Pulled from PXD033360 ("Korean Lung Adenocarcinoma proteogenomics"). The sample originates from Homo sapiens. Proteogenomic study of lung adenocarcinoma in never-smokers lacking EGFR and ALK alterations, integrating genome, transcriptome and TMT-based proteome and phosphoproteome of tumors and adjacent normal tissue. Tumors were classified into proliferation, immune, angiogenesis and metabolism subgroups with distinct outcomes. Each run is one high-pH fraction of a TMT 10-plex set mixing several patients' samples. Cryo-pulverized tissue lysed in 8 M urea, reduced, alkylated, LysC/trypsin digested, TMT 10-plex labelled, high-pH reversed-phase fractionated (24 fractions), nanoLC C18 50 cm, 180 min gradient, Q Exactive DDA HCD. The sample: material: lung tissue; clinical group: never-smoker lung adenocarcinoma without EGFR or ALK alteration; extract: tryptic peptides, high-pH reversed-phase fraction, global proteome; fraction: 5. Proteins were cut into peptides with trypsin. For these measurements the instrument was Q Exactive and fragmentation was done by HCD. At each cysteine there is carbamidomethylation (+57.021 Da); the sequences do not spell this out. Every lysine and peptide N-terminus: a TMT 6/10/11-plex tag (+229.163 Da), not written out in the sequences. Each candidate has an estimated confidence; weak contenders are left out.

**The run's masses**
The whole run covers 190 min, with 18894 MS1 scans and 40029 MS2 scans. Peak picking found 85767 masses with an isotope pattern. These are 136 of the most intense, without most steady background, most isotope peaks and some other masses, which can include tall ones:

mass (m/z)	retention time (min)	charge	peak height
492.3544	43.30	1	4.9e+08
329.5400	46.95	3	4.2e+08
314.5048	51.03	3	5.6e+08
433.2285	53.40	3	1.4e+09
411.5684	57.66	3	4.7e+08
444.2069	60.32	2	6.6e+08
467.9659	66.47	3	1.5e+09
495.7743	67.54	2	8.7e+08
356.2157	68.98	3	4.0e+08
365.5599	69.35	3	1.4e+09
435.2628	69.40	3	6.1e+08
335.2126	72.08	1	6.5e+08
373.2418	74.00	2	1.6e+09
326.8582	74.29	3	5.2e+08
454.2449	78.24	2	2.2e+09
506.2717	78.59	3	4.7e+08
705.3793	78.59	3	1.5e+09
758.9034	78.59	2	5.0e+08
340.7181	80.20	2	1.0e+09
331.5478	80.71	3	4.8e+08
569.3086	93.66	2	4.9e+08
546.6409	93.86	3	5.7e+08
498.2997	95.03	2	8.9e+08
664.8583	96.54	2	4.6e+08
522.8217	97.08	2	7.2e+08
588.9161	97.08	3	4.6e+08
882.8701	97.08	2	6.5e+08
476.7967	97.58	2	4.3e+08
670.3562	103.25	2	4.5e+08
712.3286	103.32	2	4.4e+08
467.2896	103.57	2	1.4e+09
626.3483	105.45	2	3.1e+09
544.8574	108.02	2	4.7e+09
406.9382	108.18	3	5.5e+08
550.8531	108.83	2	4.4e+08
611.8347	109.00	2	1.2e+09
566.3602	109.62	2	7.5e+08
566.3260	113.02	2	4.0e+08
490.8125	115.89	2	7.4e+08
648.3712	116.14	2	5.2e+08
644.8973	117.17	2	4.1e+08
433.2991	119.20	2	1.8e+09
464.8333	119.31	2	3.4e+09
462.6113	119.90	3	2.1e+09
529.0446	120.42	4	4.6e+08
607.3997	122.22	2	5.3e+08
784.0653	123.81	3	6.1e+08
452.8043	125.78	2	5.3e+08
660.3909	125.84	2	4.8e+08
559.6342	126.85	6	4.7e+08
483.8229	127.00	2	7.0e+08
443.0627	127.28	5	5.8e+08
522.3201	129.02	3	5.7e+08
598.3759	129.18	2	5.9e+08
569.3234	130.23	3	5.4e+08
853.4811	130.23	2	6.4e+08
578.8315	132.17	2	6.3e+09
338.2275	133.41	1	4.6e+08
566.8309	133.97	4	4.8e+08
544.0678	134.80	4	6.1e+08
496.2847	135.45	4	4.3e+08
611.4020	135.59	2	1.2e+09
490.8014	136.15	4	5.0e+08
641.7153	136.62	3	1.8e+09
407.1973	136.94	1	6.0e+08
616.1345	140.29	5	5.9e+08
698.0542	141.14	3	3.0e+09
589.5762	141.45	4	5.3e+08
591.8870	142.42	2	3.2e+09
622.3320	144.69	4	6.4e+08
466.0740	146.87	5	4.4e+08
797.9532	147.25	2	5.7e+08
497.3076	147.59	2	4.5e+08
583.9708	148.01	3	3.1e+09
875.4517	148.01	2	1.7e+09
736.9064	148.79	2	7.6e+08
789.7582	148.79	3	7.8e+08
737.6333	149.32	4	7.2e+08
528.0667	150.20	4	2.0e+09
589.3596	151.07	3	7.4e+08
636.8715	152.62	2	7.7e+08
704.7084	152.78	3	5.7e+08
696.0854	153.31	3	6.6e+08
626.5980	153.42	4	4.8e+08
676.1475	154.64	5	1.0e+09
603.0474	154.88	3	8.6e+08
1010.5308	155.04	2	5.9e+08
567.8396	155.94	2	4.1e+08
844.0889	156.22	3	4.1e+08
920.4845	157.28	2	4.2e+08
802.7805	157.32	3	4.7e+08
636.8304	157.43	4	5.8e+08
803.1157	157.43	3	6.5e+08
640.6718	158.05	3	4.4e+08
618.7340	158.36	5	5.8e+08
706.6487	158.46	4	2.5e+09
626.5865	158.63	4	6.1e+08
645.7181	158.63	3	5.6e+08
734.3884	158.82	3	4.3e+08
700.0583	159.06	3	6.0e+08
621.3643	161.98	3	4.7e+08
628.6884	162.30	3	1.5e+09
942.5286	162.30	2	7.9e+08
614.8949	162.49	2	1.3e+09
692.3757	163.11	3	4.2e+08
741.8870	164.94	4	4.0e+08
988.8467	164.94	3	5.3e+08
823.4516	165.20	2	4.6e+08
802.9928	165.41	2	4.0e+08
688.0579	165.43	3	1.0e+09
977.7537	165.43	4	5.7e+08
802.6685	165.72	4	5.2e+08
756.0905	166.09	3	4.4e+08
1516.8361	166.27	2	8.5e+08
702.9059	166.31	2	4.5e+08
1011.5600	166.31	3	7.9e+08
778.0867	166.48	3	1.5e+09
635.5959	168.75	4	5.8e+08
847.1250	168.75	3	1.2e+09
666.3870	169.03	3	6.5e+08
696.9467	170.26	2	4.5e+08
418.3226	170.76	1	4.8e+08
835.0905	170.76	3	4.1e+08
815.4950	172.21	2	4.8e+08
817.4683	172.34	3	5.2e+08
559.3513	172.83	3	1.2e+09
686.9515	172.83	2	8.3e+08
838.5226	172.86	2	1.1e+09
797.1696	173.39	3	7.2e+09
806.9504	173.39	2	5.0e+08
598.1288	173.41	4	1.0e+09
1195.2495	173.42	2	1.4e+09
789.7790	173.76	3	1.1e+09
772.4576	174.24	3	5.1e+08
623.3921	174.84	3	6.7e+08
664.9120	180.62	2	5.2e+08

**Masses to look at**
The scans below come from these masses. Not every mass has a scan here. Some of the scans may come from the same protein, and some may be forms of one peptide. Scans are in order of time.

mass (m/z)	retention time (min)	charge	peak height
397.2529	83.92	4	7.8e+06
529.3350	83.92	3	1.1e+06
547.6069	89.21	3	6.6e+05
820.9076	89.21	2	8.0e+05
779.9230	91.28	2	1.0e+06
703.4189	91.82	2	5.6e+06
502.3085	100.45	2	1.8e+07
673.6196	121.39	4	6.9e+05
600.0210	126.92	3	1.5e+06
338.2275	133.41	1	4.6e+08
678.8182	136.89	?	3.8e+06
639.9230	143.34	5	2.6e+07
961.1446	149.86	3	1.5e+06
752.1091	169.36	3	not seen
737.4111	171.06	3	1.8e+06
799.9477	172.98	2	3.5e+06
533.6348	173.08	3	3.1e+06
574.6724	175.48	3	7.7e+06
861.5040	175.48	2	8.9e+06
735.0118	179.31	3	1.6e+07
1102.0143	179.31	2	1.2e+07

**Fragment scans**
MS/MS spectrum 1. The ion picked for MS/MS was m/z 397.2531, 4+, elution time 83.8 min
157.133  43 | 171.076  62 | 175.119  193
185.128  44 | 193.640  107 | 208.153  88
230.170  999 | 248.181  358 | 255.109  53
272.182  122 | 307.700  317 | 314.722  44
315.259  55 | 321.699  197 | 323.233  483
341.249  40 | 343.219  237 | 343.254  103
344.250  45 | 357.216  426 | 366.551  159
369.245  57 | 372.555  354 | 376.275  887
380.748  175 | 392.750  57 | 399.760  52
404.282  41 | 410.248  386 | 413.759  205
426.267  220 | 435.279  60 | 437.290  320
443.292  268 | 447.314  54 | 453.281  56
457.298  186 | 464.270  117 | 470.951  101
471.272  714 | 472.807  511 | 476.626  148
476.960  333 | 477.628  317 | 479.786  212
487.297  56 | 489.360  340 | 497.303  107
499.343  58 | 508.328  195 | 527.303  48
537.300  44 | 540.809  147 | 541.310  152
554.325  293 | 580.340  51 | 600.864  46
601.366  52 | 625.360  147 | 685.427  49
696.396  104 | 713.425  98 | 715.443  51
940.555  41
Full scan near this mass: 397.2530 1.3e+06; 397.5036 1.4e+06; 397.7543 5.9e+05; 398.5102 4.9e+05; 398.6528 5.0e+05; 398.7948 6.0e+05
Plausible peptides:
- RGQAALDRLK (99%)
Protein: Large ribosomal subunit protein uL13 (RPL13A, P40429)
Fragment assignments:
157.133  43 AL-CO internal | 171.076  62 ? | 175.119  193 ?
185.128  44 AL internal | 193.640  107 b1++ | 208.153  88 ?
230.170  999 cleaved tag | 248.181  358 ? | 255.109  53 ?
272.182  122 ? | 307.700  317 ? | 314.722  44 y3-NH3++
315.259  55 ? | 321.699  197 b4++ | 323.233  483 y3++
341.249  40 ? | 343.219  237 ? | 343.254  103 ?
344.250  45 ? | 357.216  426 b5++ | 366.551  159 b8+++
369.245  57 ? | 372.555  354 ? | 376.275  887 y1
380.748  175 y4++ | 392.750  57 prec-H2O++++ | 399.760  52 ?
404.282  41 ? | 410.248  386 ? | 413.759  205 b6++
426.267  220 b2-NH3 | 435.279  60 ? | 437.290  320 y5++
443.292  268 b2 | 447.314  54 ? | 453.281  56 ?
457.298  186 ? | 464.270  117 ? | 470.951  101 ?
471.272  714 b7++ | 472.807  511 y6++ | 476.626  148 ?
476.960  333 ? | 477.628  317 ? | 479.786  212 ?
487.297  56 ? | 489.360  340 y2 | 497.303  107 ?
499.343  58 ? | 508.328  195 y7++ | 527.303  48 ?
537.300  44 ? | 540.809  147 b8-NH3++ | 541.310  152 b8-NH3++ isotope
554.325  293 b3-NH3 | 580.340  51 ? | 600.864  46 y9++
601.366  52 y9++ isotope | 625.360  147 b4-NH3 | 685.427  49 a5
696.396  104 b5-NH3 | 713.425  98 b5 | 715.443  51 ?
940.555  41 ?

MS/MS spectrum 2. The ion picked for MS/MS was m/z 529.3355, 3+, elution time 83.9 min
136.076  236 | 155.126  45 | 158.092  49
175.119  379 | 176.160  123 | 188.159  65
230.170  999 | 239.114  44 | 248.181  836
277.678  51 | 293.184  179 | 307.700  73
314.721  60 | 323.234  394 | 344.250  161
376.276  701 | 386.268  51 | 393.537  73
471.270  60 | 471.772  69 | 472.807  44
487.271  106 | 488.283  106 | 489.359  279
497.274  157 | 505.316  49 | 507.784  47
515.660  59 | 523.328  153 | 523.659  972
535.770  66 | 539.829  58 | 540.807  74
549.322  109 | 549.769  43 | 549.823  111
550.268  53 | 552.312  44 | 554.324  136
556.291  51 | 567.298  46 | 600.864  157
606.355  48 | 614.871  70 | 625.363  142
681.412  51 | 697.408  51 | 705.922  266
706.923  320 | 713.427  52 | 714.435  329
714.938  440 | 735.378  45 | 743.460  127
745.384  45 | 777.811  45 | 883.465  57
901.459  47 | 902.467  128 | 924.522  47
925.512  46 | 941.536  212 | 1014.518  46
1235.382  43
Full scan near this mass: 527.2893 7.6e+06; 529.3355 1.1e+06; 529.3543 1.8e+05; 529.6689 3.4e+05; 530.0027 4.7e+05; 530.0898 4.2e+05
Same neutral mass as scan 1, in a different charge state and at about the same time. Recurring here: that scan's b5, b7++, y1, y2, y3++, y6++ and y9++.
Plausible peptides:
- RGQAALDRLK (99%)
Protein: Large ribosomal subunit protein uL13 (RPL13A, P40429)
Fragment assignments:
136.076  236 ? | 155.126  45 ? | 158.092  49 ?
175.119  379 ? | 176.160  123 ? | 188.159  65 ?
230.170  999 cleaved tag | 239.114  44 ? | 248.181  836 ?
277.678  51 ? | 293.184  179 ? | 307.700  73 ?
314.721  60 y3-NH3++ | 323.234  394 y3++ | 344.250  161 ?
376.276  701 y1 | 386.268  51 b1 | 393.537  73 ?
471.270  60 b7++ | 471.772  69 b7++ isotope | 472.807  44 y6++
487.271  106 ? | 488.283  106 ? | 489.359  279 y2
497.274  157 ? | 505.316  49 ? | 507.784  47 ?
515.660  59 ? | 523.328  153 prec-H2O+++ | 523.659  972 prec-NH3+++
535.770  66 ? | 539.829  58 ? | 540.807  74 b8-NH3++
549.322  109 b8++ | 549.769  43 ? | 549.823  111 b8++ isotope
550.268  53 ? | 552.312  44 ? | 554.324  136 b3-NH3
556.291  51 ? | 567.298  46 ? | 600.864  157 y9++
606.355  48 ? | 614.871  70 ? | 625.363  142 b4-NH3
681.412  51 ? | 697.408  51 ? | 705.922  266 ?
706.923  320 ? | 713.427  52 b5 | 714.435  329 ?
714.938  440 ? | 735.378  45 ? | 743.460  127 y4-NH3
745.384  45 ? | 777.811  45 ? | 883.465  57 ?
901.459  47 ? | 902.467  128 ? | 924.522  47 ?
925.512  46 ? | 941.536  212 b7 | 1014.518  46 ?
1235.382  43 ?

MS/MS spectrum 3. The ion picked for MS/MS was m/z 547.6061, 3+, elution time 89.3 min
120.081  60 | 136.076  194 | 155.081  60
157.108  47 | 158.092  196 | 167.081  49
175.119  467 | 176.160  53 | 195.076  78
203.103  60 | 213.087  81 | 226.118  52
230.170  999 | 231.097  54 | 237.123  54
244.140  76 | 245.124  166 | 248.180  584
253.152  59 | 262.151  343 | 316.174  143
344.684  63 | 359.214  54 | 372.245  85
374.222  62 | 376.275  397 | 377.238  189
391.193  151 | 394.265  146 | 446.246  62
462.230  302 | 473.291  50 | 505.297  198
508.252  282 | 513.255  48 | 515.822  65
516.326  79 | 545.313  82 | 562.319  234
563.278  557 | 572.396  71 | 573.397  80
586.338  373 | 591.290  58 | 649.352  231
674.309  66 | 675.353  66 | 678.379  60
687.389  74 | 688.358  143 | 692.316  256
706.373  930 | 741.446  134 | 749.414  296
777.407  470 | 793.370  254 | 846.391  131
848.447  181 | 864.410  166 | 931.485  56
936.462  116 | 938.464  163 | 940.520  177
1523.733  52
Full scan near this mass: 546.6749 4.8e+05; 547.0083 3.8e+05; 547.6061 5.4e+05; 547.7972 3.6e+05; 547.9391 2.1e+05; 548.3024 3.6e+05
Plausible peptides:
- FQGSGAATETAESR (99%)
Protein: Histone-lysine N-methyltransferase SETD1A (SETD1A, O15047)
Fragment assignments:
120.081  60 immonium F | 136.076  194 ? | 155.081  60 ?
157.108  47 y1-H2O | 158.092  196 y1-NH3 | 167.081  49 ?
175.119  467 y1 | 176.160  53 ? | 195.076  78 ?
203.103  60 TE-CO internal | 213.087  81 TE-H2O internal | 226.118  52 ?
230.170  999 cleaved tag | 231.097  54 TE internal | 237.123  54 ?
244.140  76 y2-H2O | 245.124  166 y2-NH3 | 248.180  584 ?
253.152  59 ? | 262.151  343 y2 | 316.174  143 ?
344.684  63 ? | 359.214  54 ? | 372.245  85 ?
374.222  62 ? | 376.275  397 ? | 377.238  189 b1
391.193  151 y3 | 394.265  146 ? | 446.246  62 ?
462.230  302 y4 | 473.291  50 ? | 505.297  198 b2
508.252  282 ? | 513.255  48 ? | 515.822  65 ?
516.326  79 ? | 545.313  82 ? | 562.319  234 b3
563.278  557 y5 | 572.396  71 ? | 573.397  80 ?
586.338  373 ? | 591.290  58 ? | 649.352  231 b4
674.309  66 y6-H2O | 675.353  66 ? | 678.379  60 a5
687.389  74 ? | 688.358  143 b5-H2O | 692.316  256 y6
706.373  930 b5 | 741.446  134 ? | 749.414  296 a6
777.407  470 b6 | 793.370  254 y7 | 846.391  131 y8-H2O
848.447  181 b7 | 864.410  166 y8 | 931.485  56 b8-H2O
936.462  116 ? | 938.464  163 ? | 940.520  177 ?
1523.733  52 ?

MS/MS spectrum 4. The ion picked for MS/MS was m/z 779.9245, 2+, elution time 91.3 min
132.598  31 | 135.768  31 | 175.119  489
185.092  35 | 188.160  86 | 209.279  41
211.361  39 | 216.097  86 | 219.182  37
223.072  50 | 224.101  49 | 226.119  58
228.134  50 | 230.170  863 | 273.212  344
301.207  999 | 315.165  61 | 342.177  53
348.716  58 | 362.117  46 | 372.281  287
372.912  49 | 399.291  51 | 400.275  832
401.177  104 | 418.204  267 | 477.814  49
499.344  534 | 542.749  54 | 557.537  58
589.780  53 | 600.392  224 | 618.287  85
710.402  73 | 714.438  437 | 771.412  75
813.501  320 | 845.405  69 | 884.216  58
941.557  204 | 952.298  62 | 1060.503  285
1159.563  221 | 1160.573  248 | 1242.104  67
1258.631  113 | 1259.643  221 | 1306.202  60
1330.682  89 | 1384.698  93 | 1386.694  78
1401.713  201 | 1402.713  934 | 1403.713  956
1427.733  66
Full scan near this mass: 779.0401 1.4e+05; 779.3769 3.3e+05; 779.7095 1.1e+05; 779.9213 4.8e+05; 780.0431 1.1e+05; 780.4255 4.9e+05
Plausible peptides:
- AVVTNVQAENER (99%)
Protein: Protein bicaudal D homolog 1 (BICD1, Q96G01)
Fragment assignments:
132.598  31 ? | 135.768  31 ? | 175.119  489 y1
185.092  35 ? | 188.160  86 ? | 209.279  41 ?
211.361  39 ? | 216.097  86 TN internal | 219.182  37 ?
223.072  50 ? | 224.101  49 ? | 226.119  58 ?
228.134  50 VQ internal | 230.170  863 cleaved tag | 273.212  344 a1
301.207  999 b1 | 315.165  61 VTN internal | 342.177  53 NVQ internal
348.716  58 ? | 362.117  46 ? | 372.281  287 a2
372.912  49 ? | 399.291  51 ? | 400.275  832 b2
401.177  104 y3-NH3 | 418.204  267 y3 | 477.814  49 ?
499.344  534 b3 | 542.749  54 ? | 557.537  58 ?
589.780  53 ? | 600.392  224 b4 | 618.287  85 y5
710.402  73 ? | 714.438  437 b5 | 771.412  75 prec-NH3++
813.501  320 b6 | 845.405  69 y7 | 884.216  58 ?
941.557  204 b7 | 952.298  62 ? | 1060.503  285 y9
1159.563  221 y10 | 1160.573  248 y10 isotope | 1242.104  67 ?
1258.631  113 y11 | 1259.643  221 ? | 1306.202  60 ?
1330.682  89 ? | 1384.698  93 ? | 1386.694  78 ?
1401.713  201 ? | 1402.713  934 ? | 1403.713  956 ?
1427.733  66 ?

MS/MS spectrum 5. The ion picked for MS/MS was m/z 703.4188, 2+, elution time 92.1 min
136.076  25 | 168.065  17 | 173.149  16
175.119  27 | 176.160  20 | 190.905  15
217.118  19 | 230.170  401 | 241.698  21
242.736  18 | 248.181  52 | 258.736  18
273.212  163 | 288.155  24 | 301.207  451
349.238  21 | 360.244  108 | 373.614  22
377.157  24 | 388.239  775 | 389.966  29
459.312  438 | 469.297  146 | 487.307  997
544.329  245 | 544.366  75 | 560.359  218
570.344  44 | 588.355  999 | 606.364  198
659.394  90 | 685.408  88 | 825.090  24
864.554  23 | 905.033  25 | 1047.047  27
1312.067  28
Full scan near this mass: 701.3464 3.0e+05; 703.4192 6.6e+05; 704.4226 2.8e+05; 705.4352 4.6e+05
Plausible peptides: unknown

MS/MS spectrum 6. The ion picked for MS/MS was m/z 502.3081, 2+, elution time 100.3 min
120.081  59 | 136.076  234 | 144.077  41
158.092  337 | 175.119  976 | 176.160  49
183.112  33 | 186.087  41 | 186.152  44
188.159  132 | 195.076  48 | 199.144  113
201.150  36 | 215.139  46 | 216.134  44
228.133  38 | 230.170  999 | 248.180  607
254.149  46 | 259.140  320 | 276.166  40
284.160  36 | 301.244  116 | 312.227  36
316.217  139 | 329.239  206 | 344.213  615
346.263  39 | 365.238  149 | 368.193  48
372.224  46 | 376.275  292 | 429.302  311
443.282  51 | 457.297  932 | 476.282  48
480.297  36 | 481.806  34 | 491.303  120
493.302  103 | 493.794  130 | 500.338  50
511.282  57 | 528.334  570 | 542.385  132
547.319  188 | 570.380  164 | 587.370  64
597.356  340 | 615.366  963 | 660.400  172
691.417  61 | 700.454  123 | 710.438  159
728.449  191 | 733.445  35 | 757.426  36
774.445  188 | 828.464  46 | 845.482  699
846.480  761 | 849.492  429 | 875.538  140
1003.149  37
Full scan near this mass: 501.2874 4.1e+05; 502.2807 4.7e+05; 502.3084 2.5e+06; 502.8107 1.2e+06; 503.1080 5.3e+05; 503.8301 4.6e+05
Plausible peptides:
- NLASITR (98%)
Protein: Scinderin (SCIN, Q9Y6U3)
Fragment assignments:
120.081  59 ? | 136.076  234 ? | 144.077  41 ?
158.092  337 y1-NH3 | 175.119  976 y1 | 176.160  49 ?
183.112  33 ? | 186.087  41 ? | 186.152  44 ?
188.159  132 ? | 195.076  48 ? | 199.144  113 ?
201.150  36 ? | 215.139  46 IT internal | 216.134  44 ?
228.133  38 ? | 230.170  999 cleaved tag | 248.180  607 ?
254.149  46 ? | 259.140  320 y2-NH3 | 276.166  40 y2
284.160  36 ? | 301.244  116 ? | 312.227  36 ?
316.217  139 a1 | 329.239  206 ? | 344.213  615 b1
346.263  39 ? | 365.238  149 ? | 368.193  48 ?
372.224  46 y3-NH3 | 376.275  292 ? | 429.302  311 a2
443.282  51 ? | 457.297  932 b2 | 476.282  48 y4
480.297  36 ? | 481.806  34 ? | 491.303  120 ?
493.302  103 prec-H2O++ | 493.794  130 prec-NH3++ | 500.338  50 a3
511.282  57 ? | 528.334  570 b3 | 542.385  132 ?
547.319  188 y5 | 570.380  164 ? | 587.370  64 a4
597.356  340 b4-H2O | 615.366  963 b4 | 660.400  172 y6
691.417  61 ? | 700.454  123 a5 | 710.438  159 b5-H2O
728.449  191 b5 | 733.445  35 ? | 757.426  36 ?
774.445  188 ? | 828.464  46 ? | 845.482  699 ?
846.480  761 ? | 849.492  429 ? | 875.538  140 ?
1003.149  37 ?

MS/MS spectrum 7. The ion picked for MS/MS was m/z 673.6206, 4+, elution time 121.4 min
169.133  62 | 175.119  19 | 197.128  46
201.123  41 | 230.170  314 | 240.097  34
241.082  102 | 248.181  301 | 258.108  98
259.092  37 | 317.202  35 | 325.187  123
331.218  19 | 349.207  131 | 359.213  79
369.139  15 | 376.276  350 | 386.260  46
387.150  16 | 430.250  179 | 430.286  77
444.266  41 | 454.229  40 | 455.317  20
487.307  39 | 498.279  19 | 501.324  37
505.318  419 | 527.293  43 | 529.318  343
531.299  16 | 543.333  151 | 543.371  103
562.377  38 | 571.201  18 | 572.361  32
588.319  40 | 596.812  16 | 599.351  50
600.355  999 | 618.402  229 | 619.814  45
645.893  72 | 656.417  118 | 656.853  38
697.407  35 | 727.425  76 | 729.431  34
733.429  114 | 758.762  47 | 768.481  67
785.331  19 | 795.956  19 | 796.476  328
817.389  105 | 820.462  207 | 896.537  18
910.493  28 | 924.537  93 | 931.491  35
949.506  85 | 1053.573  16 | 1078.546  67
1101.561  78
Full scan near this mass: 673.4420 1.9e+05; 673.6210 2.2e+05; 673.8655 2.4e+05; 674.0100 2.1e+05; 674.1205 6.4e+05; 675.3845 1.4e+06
Plausible peptides: no peptide assigned

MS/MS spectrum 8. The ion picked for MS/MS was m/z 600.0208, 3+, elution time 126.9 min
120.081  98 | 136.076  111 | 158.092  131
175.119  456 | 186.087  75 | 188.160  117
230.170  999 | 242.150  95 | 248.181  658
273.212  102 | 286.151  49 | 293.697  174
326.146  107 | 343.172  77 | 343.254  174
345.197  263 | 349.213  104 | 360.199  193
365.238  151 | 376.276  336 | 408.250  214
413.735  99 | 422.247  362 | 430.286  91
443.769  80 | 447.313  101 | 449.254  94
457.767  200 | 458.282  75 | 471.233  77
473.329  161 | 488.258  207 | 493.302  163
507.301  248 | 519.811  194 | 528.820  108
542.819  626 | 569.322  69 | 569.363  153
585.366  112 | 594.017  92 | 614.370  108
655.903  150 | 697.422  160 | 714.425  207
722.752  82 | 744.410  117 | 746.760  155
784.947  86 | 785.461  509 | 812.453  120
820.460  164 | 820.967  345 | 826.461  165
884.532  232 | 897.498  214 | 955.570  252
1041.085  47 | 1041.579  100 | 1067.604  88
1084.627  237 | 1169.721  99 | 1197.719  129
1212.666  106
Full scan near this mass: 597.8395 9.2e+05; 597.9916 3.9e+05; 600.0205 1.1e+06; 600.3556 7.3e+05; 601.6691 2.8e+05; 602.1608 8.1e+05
Plausible peptides:
- LSRQEAVALLQGQR (98%)
Protein: Adapter molecule crk (CRK, P46108)
Fragment assignments:
120.081  98 ? | 136.076  111 ? | 158.092  131 y1-NH3
175.119  456 y1 | 186.087  75 QG internal | 188.160  117 ?
230.170  999 cleaved tag | 242.150  95 LQ internal | 248.181  658 ?
273.212  102 ? | 286.151  49 y2-NH3 | 293.697  174 b3++
326.146  107 ? | 343.172  77 y3-NH3 | 343.254  174 b1
345.197  263 ? | 349.213  104 b4-NH3++ | 360.199  193 y3
365.238  151 ? | 376.276  336 ? | 408.250  214 ?
413.735  99 b5-NH3++ | 422.247  362 b5++ | 430.286  91 b2
443.769  80 ? | 447.313  101 ? | 449.254  94 b6-NH3++
457.767  200 b6++ | 458.282  75 ? | 471.233  77 y4-NH3
473.329  161 ? | 488.258  207 y4 | 493.302  163 ?
507.301  248 b7++ | 519.811  194 ? | 528.820  108 ?
542.819  626 b8++ | 569.322  69 ? | 569.363  153 b3-NH3
585.366  112 ? | 594.017  92 prec-H2O+++ | 614.370  108 ?
655.903  150 b10++ | 697.422  160 b4-NH3 | 714.425  207 y6
722.752  82 ? | 744.410  117 ? | 746.760  155 ?
784.947  86 ? | 785.461  509 y7 | 812.453  120 ?
820.460  164 ? | 820.967  345 ? | 826.461  165 b5-NH3
884.532  232 y8 | 897.498  214 b6-NH3 | 955.570  252 y9
1041.085  47 ? | 1041.579  100 ? | 1067.604  88 b8-NH3
1084.627  237 b8 | 1169.721  99 a9 | 1197.719  129 b9
1212.666  106 y11

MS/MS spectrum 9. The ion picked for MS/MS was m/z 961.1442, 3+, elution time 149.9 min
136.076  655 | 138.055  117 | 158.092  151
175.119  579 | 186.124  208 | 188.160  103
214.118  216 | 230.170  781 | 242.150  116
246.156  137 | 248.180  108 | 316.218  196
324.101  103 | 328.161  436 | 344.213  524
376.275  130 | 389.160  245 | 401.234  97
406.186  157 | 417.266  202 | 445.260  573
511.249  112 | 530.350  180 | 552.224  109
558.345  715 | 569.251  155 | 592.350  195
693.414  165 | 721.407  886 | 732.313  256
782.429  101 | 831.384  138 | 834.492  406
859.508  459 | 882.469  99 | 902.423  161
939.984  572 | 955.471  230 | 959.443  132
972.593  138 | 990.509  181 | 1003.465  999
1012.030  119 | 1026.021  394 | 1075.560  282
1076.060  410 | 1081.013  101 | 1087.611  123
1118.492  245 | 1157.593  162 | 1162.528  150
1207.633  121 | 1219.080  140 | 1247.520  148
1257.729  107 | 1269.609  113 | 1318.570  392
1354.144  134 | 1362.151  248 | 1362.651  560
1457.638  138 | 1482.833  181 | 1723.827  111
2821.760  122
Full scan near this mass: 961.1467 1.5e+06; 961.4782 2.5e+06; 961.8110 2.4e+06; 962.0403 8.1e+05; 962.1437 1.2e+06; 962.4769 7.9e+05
Plausible peptides:
- NTLYLQMNSLRAEDTAVYYCAR (99%)
Protein: Immunoglobulin heavy variable 3-30-3 (IGHV3-30-3, P0DP02) (or a close relative)
Fragment assignments:
136.076  655 immonium Y | 138.055  117 ? | 158.092  151 y1-NH3
175.119  579 y1 | 186.124  208 ? | 188.160  103 ?
214.118  216 ? | 230.170  781 cleaved tag | 242.150  116 LQ internal
246.156  137 y2 | 248.180  108 ? | 316.218  196 a1
324.101  103 YC internal | 328.161  436 ? | 344.213  524 b1
376.275  130 ? | 389.160  245 y3-NH3 | 401.234  97 ?
406.186  157 y3 | 417.266  202 a2 | 445.260  573 b2
511.249  112 ? | 530.350  180 a3 | 552.224  109 y4-NH3
558.345  715 b3 | 569.251  155 y4 | 592.350  195 ?
693.414  165 a4 | 721.407  886 b4 | 732.313  256 y5
782.429  101 b11++ | 831.384  138 y6 | 834.492  406 b5
859.508  459 ? | 882.469  99 b13++ | 902.423  161 y7
939.984  572 b14++ | 955.471  230 prec-NH3+++ | 959.443  132 ?
972.593  138 ? | 990.509  181 b15++ | 1003.465  999 y8
1012.030  119 ? | 1026.021  394 b16++ | 1075.560  282 b17++
1076.060  410 b17++ isotope | 1081.013  101 y18++ | 1087.611  123 ?
1118.492  245 y9 | 1157.593  162 ? | 1162.528  150 ?
1207.633  121 b8 | 1219.080  140 y20++ | 1247.520  148 ?
1257.729  107 ? | 1269.609  113 y21++ | 1318.570  392 y11
1354.144  134 b21++ | 1362.151  248 ? | 1362.651  560 ?
1457.638  138 y12-NH3 | 1482.833  181 ? | 1723.827  111 ?
2821.760  122 ?

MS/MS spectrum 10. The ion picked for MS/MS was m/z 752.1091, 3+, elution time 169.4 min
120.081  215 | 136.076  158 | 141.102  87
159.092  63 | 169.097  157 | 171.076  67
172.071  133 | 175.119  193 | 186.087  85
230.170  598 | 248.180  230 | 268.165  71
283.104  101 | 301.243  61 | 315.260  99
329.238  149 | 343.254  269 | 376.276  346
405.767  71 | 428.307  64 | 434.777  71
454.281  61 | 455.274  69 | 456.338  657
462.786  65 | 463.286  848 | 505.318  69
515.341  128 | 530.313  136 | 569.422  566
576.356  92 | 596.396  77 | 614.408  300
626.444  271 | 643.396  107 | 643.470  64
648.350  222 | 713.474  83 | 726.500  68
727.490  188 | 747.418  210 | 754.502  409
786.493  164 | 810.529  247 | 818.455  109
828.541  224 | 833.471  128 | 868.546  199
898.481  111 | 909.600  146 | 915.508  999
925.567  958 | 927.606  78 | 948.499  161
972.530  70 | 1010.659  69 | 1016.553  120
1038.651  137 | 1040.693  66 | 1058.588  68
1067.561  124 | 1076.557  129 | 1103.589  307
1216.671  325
Plausible peptides:
- LIIGQNGILSTPAVSCIIR (99%)
Protein: Phosphoglucomutase-like protein 5 (PGM5, Q15124)
Fragment assignments:
120.081  215 ? | 136.076  158 ? | 141.102  87 PA-CO internal
159.092  63 ? | 169.097  157 PA internal | 171.076  67 ?
172.071  133 NG internal | 175.119  193 y1 | 186.087  85 GQ internal
230.170  598 cleaved tag | 248.180  230 ? | 268.165  71 PAV internal
283.104  101 ? | 301.243  61 ? | 315.260  99 a1
329.238  149 ? | 343.254  269 b1 | 376.276  346 ?
405.767  71 ? | 428.307  64 ? | 434.777  71 ?
454.281  61 ? | 455.274  69 ? | 456.338  657 b2
462.786  65 ? | 463.286  848 ? | 505.318  69 ?
515.341  128 ? | 530.313  136 ? | 569.422  566 b3
576.356  92 ? | 596.396  77 ? | 614.408  300 ?
626.444  271 b4 | 643.396  107 ? | 643.470  64 ?
648.350  222 y5 | 713.474  83 ? | 726.500  68 ?
727.490  188 ? | 747.418  210 y6 | 754.502  409 b5
786.493  164 ? | 810.529  247 ? | 818.455  109 y7
828.541  224 ? | 833.471  128 ? | 868.546  199 b6
898.481  111 y8-NH3 | 909.600  146 ? | 915.508  999 y8
925.567  958 b7 | 927.606  78 ? | 948.499  161 ?
972.530  70 ? | 1010.659  69 a8 | 1016.553  120 y9
1038.651  137 b8 | 1040.693  66 ? | 1058.588  68 ?
1067.561  124 ? | 1076.557  129 ? | 1103.589  307 y10
1216.671  325 y11

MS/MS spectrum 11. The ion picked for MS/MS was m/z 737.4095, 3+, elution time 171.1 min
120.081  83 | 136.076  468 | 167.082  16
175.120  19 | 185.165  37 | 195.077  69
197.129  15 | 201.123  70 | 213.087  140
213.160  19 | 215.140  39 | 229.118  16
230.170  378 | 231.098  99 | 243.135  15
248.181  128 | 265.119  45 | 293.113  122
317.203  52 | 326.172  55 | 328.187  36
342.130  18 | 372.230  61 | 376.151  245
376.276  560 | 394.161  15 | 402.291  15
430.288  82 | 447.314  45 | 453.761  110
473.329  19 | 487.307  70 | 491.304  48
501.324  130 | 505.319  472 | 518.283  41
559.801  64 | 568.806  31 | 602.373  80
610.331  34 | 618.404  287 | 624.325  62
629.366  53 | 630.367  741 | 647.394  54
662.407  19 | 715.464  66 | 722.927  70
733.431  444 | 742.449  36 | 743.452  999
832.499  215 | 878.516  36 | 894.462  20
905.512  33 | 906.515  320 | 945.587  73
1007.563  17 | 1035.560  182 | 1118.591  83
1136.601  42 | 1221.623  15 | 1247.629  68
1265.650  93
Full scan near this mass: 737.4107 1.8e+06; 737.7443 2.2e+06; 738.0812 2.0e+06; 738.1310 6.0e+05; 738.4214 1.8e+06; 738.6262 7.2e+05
Plausible peptides:
- SIAEIYETELVDIEK (99%)
Protein: Alpha-soluble NSF attachment protein (NAPA, P54920)
Fragment assignments:
120.081  83 ? | 136.076  468 immonium Y | 167.082  16 ?
175.120  19 ? | 185.165  37 LV-CO internal | 195.077  69 ?
197.129  15 ? | 201.123  70 DI-CO internal | 213.087  140 ET-H2O internal
213.160  19 LV internal | 215.140  39 EI-CO internal | 229.118  16 DI internal
230.170  378 cleaved tag | 231.098  99 ET internal | 243.135  15 EI internal
248.181  128 ? | 265.119  45 YE-CO internal | 293.113  122 YE internal
317.203  52 b1 | 326.172  55 ? | 328.187  36 LVD internal
342.130  18 ? | 372.230  61 ? | 376.151  245 YET-H2O internal
376.276  560 y1 | 394.161  15 YET internal | 402.291  15 a2
430.288  82 b2 | 447.314  45 ? | 453.761  110 ?
473.329  19 a3 | 487.307  70 y2-H2O | 491.304  48 ?
501.324  130 b3 | 505.319  472 y2 | 518.283  41 ?
559.801  64 ? | 568.806  31 ? | 602.373  80 a4
610.331  34 ? | 618.404  287 y3 | 624.325  62 ?
629.366  53 ? | 630.367  741 b4 | 647.394  54 ?
662.407  19 ? | 715.464  66 ? | 722.927  70 ?
733.431  444 y4 | 742.449  36 ? | 743.452  999 b5
832.499  215 y5 | 878.516  36 a6 | 894.462  20 ?
905.512  33 ? | 906.515  320 b6 | 945.587  73 y6
1007.563  17 a7 | 1035.560  182 b7 | 1118.591  83 b8-H2O
1136.601  42 b8 | 1221.623  15 ? | 1247.629  68 b9-H2O
1265.650  93 b9

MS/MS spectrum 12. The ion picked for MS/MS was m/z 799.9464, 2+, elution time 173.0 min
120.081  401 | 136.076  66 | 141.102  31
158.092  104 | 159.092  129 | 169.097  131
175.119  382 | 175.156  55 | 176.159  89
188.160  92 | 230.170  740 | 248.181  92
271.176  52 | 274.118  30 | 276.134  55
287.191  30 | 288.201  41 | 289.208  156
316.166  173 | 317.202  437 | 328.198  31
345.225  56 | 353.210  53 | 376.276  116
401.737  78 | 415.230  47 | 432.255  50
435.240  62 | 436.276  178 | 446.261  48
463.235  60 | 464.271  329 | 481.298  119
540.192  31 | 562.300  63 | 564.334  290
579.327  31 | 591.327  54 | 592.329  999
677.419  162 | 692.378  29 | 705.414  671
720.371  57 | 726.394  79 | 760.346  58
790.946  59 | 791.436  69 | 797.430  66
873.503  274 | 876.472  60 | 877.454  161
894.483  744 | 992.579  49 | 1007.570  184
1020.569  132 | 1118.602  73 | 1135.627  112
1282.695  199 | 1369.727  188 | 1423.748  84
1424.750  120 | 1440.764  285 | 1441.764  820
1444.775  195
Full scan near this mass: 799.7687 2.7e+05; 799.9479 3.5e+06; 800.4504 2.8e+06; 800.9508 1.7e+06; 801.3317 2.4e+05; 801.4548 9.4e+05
Plausible peptides:
- SFQLPAFFSGLR (99%)
Protein: Isoform 3 of Formin-1 (FMN1, Q68DA7-3)
Fragment assignments:
120.081  401 immonium F | 136.076  66 ? | 141.102  31 PA-CO internal
158.092  104 y1-NH3 | 159.092  129 ? | 169.097  131 PA internal
175.119  382 y1 | 175.156  55 ? | 176.159  89 ?
188.160  92 ? | 230.170  740 cleaved tag | 248.181  92 ?
271.176  52 y2-NH3 | 274.118  30 ? | 276.134  55 FQ internal
287.191  30 ? | 288.201  41 y2 | 289.208  156 a1
316.166  173 PAF internal | 317.202  437 b1 | 328.198  31 y3-NH3
345.225  56 y3 | 353.210  53 ? | 376.276  116 ?
401.737  78 ? | 415.230  47 y4-NH3 | 432.255  50 y4
435.240  62 ? | 436.276  178 a2 | 446.261  48 b2-H2O
463.235  60 PAFF internal | 464.271  329 b2 | 481.298  119 ?
540.192  31 ? | 562.300  63 y5-NH3 | 564.334  290 a3
579.327  31 y5 | 591.327  54 ? | 592.329  999 b3
677.419  162 a4 | 692.378  29 ? | 705.414  671 b4
720.371  57 ? | 726.394  79 y6 | 760.346  58 ?
790.946  59 prec-H2O++ | 791.436  69 prec-NH3++ | 797.430  66 y7
873.503  274 b6 | 876.472  60 y8-H2O | 877.454  161 y8-NH3
894.483  744 y8 | 992.579  49 a7 | 1007.570  184 y9
1020.569  132 b7 | 1118.602  73 y10-NH3 | 1135.627  112 y10
1282.695  199 y11 | 1369.727  188 ? | 1423.748  84 ?
1424.750  120 ? | 1440.764  285 ? | 1441.764  820 ?
1444.775  195 ?

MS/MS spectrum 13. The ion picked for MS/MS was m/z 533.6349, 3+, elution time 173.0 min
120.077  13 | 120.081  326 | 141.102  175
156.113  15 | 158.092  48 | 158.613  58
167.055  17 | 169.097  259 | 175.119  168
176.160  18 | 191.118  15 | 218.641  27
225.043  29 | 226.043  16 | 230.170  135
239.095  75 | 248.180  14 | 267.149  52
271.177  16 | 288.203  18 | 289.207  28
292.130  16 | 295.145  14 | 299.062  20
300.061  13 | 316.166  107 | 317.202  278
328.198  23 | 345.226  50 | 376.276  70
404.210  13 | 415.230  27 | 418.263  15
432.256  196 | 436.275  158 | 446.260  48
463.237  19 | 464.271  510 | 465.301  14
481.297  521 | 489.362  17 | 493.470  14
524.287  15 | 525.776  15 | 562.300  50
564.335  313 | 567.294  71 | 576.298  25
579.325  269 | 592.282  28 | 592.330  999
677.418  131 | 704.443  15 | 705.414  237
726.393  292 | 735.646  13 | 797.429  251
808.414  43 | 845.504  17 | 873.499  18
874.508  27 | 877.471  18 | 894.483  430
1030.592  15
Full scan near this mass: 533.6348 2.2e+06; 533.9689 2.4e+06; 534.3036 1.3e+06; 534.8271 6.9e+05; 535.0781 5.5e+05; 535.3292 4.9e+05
Same neutral mass as scan 12, at another charge and at about the same time. Recurring here: that scan's y1, y2, y3, y4, y5, y6, y7 and y8.
Plausible peptides:
- SFQLPAFFSGLR (99%)
Protein: Isoform 3 of Formin-1 (FMN1, Q68DA7-3)
Fragment assignments:
120.077  13 ? | 120.081  326 immonium F | 141.102  175 PA-CO internal
156.113  15 ? | 158.092  48 y1-NH3 | 158.613  58 ?
167.055  17 ? | 169.097  259 PA internal | 175.119  168 y1
176.160  18 ? | 191.118  15 ? | 218.641  27 ?
225.043  29 ? | 226.043  16 ? | 230.170  135 cleaved tag
239.095  75 ? | 248.180  14 ? | 267.149  52 FF-CO internal
271.177  16 y2-NH3 | 288.203  18 y2 | 289.207  28 a1
292.130  16 FSG internal | 295.145  14 FF internal | 299.062  20 ?
300.061  13 ? | 316.166  107 PAF internal | 317.202  278 b1
328.198  23 y3-NH3 | 345.226  50 y3 | 376.276  70 ?
404.210  13 ? | 415.230  27 y4-NH3 | 418.263  15 ?
432.256  196 y4 | 436.275  158 a2 | 446.260  48 b2-H2O
463.237  19 PAFF internal | 464.271  510 b2 | 465.301  14 ?
481.297  521 ? | 489.362  17 ? | 493.470  14 ?
524.287  15 ? | 525.776  15 ? | 562.300  50 y5-NH3
564.335  313 a3 | 567.294  71 ? | 576.298  25 ?
579.325  269 y5 | 592.282  28 ? | 592.330  999 b3
677.418  131 a4 | 704.443  15 ? | 705.414  237 b4
726.393  292 y6 | 735.646  13 ? | 797.429  251 y7
808.414  43 ? | 845.504  17 a6 | 873.499  18 b6
874.508  27 ? | 877.471  18 ? | 894.483  430 y8
1030.592  15 ?

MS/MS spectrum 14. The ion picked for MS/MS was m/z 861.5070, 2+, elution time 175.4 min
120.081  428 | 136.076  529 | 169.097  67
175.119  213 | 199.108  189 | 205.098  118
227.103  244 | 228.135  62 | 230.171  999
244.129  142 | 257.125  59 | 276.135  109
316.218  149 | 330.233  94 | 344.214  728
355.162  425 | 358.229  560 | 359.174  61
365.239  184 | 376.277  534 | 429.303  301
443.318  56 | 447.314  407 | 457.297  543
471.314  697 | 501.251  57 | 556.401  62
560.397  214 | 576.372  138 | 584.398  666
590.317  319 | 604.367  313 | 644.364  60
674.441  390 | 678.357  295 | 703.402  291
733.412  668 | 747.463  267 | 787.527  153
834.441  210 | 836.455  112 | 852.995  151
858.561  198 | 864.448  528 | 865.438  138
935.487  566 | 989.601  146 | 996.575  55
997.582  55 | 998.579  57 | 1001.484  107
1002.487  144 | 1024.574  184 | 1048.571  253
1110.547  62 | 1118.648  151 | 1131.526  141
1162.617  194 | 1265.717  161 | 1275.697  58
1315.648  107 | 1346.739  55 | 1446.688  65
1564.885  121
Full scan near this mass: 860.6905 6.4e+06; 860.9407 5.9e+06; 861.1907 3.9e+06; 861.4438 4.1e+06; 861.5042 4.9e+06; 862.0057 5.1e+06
Plausible peptides:
- NLFEMAINLAK (99%)
Protein: Vacuolar protein sorting-associated protein 11 homolog (VPS11, Q9H270)
Fragment assignments:
120.081  428 immonium F | 136.076  529 ? | 169.097  67 ?
175.119  213 ? | 199.108  189 ? | 205.098  118 ?
227.103  244 ? | 228.135  62 IN internal | 230.171  999 cleaved tag
244.129  142 ? | 257.125  59 ? | 276.135  109 ?
316.218  149 a1 | 330.233  94 ? | 344.214  728 b1
355.162  425 ? | 358.229  560 ? | 359.174  61 ?
365.239  184 ? | 376.277  534 y1 | 429.303  301 a2
443.318  56 ? | 447.314  407 y2 | 457.297  543 b2
471.314  697 ? | 501.251  57 ? | 556.401  62 ?
560.397  214 y3 | 576.372  138 a3 | 584.398  666 ?
590.317  319 ? | 604.367  313 b3 | 644.364  60 ?
674.441  390 y4 | 678.357  295 ? | 703.402  291 ?
733.412  668 b4 | 747.463  267 ? | 787.527  153 y5
834.441  210 ? | 836.455  112 a5 | 852.995  151 prec-NH3++
858.561  198 y6 | 864.448  528 b5 | 865.438  138 ?
935.487  566 b6 | 989.601  146 y7 | 996.575  55 ?
997.582  55 ? | 998.579  57 ? | 1001.484  107 ?
1002.487  144 ? | 1024.574  184 ? | 1048.571  253 b7
1110.547  62 ? | 1118.648  151 y8 | 1131.526  141 ?
1162.617  194 b8 | 1265.717  161 y9 | 1275.697  58 b9
1315.648  107 ? | 1346.739  55 b10 | 1446.688  65 ?
1564.885  121 ?

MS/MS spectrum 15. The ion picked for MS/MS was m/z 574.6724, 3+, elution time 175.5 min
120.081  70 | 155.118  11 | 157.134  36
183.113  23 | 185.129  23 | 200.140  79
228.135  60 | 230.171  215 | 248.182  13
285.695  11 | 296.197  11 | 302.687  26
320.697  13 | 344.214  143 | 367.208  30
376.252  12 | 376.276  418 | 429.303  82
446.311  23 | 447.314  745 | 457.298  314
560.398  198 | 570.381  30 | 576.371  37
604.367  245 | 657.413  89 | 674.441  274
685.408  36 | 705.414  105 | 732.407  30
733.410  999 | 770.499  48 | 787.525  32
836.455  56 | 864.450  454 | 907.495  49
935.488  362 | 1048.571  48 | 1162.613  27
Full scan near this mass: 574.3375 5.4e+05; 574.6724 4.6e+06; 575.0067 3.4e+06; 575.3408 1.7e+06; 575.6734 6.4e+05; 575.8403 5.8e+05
Same neutral mass as scan 14, in a different charge state and at about the same time. The peaks in common include scan 14's b6, b7, b8, y1, y2, y3, y4 and y5.
Plausible peptides:
- NLFEMAINLAK (99%)
Protein: Vacuolar protein sorting-associated protein 11 homolog (VPS11, Q9H270)
Fragment assignments:
120.081  70 immonium F | 155.118  11 ? | 157.134  36 AI-CO internal
183.113  23 ? | 185.129  23 AI internal | 200.140  79 IN-CO internal
228.135  60 IN internal | 230.171  215 cleaved tag | 248.182  13 ?
285.695  11 ? | 296.197  11 ? | 302.687  26 ?
320.697  13 ? | 344.214  143 b1 | 367.208  30 ?
376.252  12 ? | 376.276  418 y1 | 429.303  82 a2
446.311  23 ? | 447.314  745 y2 | 457.298  314 b2
560.398  198 y3 | 570.381  30 ? | 576.371  37 a3
604.367  245 b3 | 657.413  89 y4-NH3 | 674.441  274 y4
685.408  36 ? | 705.414  105 a4 | 732.407  30 ?
733.410  999 b4 | 770.499  48 y5-NH3 | 787.525  32 y5
836.455  56 a5 | 864.450  454 b5 | 907.495  49 a6
935.488  362 b6 | 1048.571  48 b7 | 1162.613  27 b8

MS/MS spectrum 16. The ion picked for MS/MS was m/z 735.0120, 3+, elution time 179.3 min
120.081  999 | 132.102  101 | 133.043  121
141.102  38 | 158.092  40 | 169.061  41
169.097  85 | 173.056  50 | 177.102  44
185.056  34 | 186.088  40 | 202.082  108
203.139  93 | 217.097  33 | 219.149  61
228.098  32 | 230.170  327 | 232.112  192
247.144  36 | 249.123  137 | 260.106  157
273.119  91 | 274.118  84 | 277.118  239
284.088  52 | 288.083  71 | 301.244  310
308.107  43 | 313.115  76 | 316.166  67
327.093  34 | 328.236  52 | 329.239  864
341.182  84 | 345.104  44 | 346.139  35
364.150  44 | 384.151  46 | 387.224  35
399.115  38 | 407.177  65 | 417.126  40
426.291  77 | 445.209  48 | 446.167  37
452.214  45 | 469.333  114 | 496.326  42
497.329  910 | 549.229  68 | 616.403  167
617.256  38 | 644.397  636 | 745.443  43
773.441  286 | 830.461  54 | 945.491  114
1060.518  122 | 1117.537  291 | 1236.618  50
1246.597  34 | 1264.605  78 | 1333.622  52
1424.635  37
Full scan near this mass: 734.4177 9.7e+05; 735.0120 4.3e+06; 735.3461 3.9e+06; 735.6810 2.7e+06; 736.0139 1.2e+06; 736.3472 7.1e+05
Plausible peptides:
- VPAFEGDDGFCVFESNAI (99%)
Protein: Elongation factor 1-gamma (EEF1G, P26641)
Fragment assignments:
120.081  999 immonium F | 132.102  101 y1 | 133.043  121 immonium C(cam)
141.102  38 PA-CO internal | 158.092  40 NA-CO internal | 169.061  41 ?
169.097  85 PA internal | 173.056  50 GD internal | 177.102  44 ?
185.056  34 ? | 186.088  40 NA internal | 202.082  108 SN internal
203.139  93 y2 | 217.097  33 ? | 219.149  61 VF-CO internal
228.098  32 ? | 230.170  327 cleaved tag | 232.112  192 CV-CO internal
247.144  36 VF internal | 249.123  137 FE-CO internal | 260.106  157 CV internal
273.119  91 SNA internal | 274.118  84 ? | 277.118  239 FE internal
284.088  52 ? | 288.083  71 GDD internal | 301.244  310 a1
308.107  43 FC internal | 313.115  76 ? | 316.166  67 PAF internal
327.093  34 ? | 328.236  52 ? | 329.239  864 b1
341.182  84 ? | 345.104  44 GDDG internal | 346.139  35 FES-H2O internal
364.150  44 FES internal | 384.151  46 ? | 387.224  35 ?
399.115  38 ? | 407.177  65 FCV internal | 417.126  40 EGDD internal
426.291  77 b2 | 445.209  48 PAFE internal | 446.167  37 ?
452.214  45 ? | 469.333  114 a3 | 496.326  42 ?
497.329  910 b3 | 549.229  68 ? | 616.403  167 a4
617.256  38 PAFEGD internal | 644.397  636 b4 | 745.443  43 a5
773.441  286 b5 | 830.461  54 b6 | 945.491  114 b7
1060.518  122 b8 | 1117.537  291 b9 | 1236.618  50 a10
1246.597  34 b10-H2O | 1264.605  78 b10 | 1333.622  52 ?
1424.635  37 b11

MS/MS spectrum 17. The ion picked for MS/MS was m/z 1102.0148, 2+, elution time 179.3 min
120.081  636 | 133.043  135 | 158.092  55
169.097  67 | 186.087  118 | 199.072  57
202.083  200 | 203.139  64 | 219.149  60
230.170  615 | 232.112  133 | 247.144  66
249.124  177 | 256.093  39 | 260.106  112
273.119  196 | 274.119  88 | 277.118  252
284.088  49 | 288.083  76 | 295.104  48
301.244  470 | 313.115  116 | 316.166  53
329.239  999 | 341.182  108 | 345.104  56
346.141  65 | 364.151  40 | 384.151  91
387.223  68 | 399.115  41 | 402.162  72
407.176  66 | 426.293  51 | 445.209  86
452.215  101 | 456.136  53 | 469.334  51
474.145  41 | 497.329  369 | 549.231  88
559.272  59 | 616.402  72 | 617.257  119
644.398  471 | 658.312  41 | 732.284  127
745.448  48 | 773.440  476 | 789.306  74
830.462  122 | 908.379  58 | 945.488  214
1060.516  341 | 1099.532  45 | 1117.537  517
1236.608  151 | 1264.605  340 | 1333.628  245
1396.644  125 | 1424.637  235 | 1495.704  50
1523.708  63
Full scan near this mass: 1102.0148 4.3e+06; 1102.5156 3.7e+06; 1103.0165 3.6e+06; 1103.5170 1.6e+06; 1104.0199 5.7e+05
Same neutral mass as scan 16, in a different charge state and at about the same time. Shared peaks include scan 16's b5, b6, b7, b8, b9, b10, b11 and y2.
Plausible peptides:
- VPAFEGDDGFCVFESNAI (99%)
Protein: Elongation factor 1-gamma (EEF1G, P26641)
Fragment assignments:
120.081  636 immonium F | 133.043  135 immonium C(cam) | 158.092  55 NA-CO internal
169.097  67 PA internal | 186.087  118 NA internal | 199.072  57 ?
202.083  200 SN internal | 203.139  64 y2 | 219.149  60 VF-CO internal
230.170  615 cleaved tag | 232.112  133 CV-CO internal | 247.144  66 VF internal
249.124  177 FE-CO internal | 256.093  39 ? | 260.106  112 CV internal
273.119  196 SNA internal | 274.119  88 ? | 277.118  252 FE internal
284.088  49 ? | 288.083  76 GDD internal | 295.104  48 ?
301.244  470 a1 | 313.115  116 ? | 316.166  53 PAF internal
329.239  999 b1 | 341.182  108 ? | 345.104  56 GDDG internal
346.141  65 FES-H2O internal | 364.151  40 FES internal | 384.151  91 ?
387.223  68 ? | 399.115  41 ? | 402.162  72 ESNA internal
407.176  66 FCV internal | 426.293  51 b2 | 445.209  86 PAFE internal
452.215  101 ? | 456.136  53 ? | 469.334  51 a3
474.145  41 ? | 497.329  369 b3 | 549.231  88 ?
559.272  59 ? | 616.402  72 a4 | 617.257  119 PAFEGD internal
644.398  471 b4 | 658.312  41 ? | 732.284  127 ?
745.448  48 a5 | 773.440  476 b5 | 789.306  74 ?
830.462  122 b6 | 908.379  58 ? | 945.488  214 b7
1060.516  341 b8 | 1099.532  45 b9-H2O | 1117.537  517 b9
1236.608  151 a10 | 1264.605  340 b10 | 1333.628  245 ?
1396.644  125 a11 | 1424.637  235 b11 | 1495.704  50 a12
1523.708  63 b12

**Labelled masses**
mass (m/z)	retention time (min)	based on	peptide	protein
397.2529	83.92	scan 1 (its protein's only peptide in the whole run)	RGQAALDRLK	RPL13A (rests on one peptide)
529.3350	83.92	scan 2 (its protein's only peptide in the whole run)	RGQAALDRLK	RPL13A (rests on one peptide)
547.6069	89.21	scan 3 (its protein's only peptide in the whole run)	FQGSGAATETAESR	SETD1A (rests on one peptide)
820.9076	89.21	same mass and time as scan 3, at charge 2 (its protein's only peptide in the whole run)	FQGSGAATETAESR	SETD1A (rests on one peptide)
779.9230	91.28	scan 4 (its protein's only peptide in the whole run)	AVVTNVQAENER	BICD1 (rests on one peptide)
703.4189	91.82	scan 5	unassigned	-
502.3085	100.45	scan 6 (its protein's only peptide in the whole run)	NLASITR	SCIN (rests on one peptide)
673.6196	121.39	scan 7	unassigned	-
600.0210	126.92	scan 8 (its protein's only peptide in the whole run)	LSRQEAVALLQGQR	CRK (rests on one peptide)
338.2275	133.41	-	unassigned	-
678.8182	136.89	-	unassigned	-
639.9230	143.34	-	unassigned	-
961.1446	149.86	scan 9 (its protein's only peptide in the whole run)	NTLYLQMNSLRAEDTAVYYCAR	IGHV3-30-3 (or a close relative) (rests on one peptide)
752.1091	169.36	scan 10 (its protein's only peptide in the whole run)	LIIGQNGILSTPAVSCIIR	PGM5 (rests on one peptide)
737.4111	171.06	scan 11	SIAEIYETELVDIEK	NAPA
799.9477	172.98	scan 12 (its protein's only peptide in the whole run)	SFQLPAFFSGLR	FMN1 (rests on one peptide)
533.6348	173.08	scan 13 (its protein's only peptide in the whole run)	SFQLPAFFSGLR	FMN1 (rests on one peptide)
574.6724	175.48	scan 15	NLFEMAINLAK	VPS11
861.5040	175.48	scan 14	NLFEMAINLAK	VPS11
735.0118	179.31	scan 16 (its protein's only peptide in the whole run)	VPAFEGDDGFCVFESNAI	EEF1G (rests on one peptide)
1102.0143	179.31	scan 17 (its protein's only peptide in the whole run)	VPAFEGDDGFCVFESNAI	EEF1G (rests on one peptide)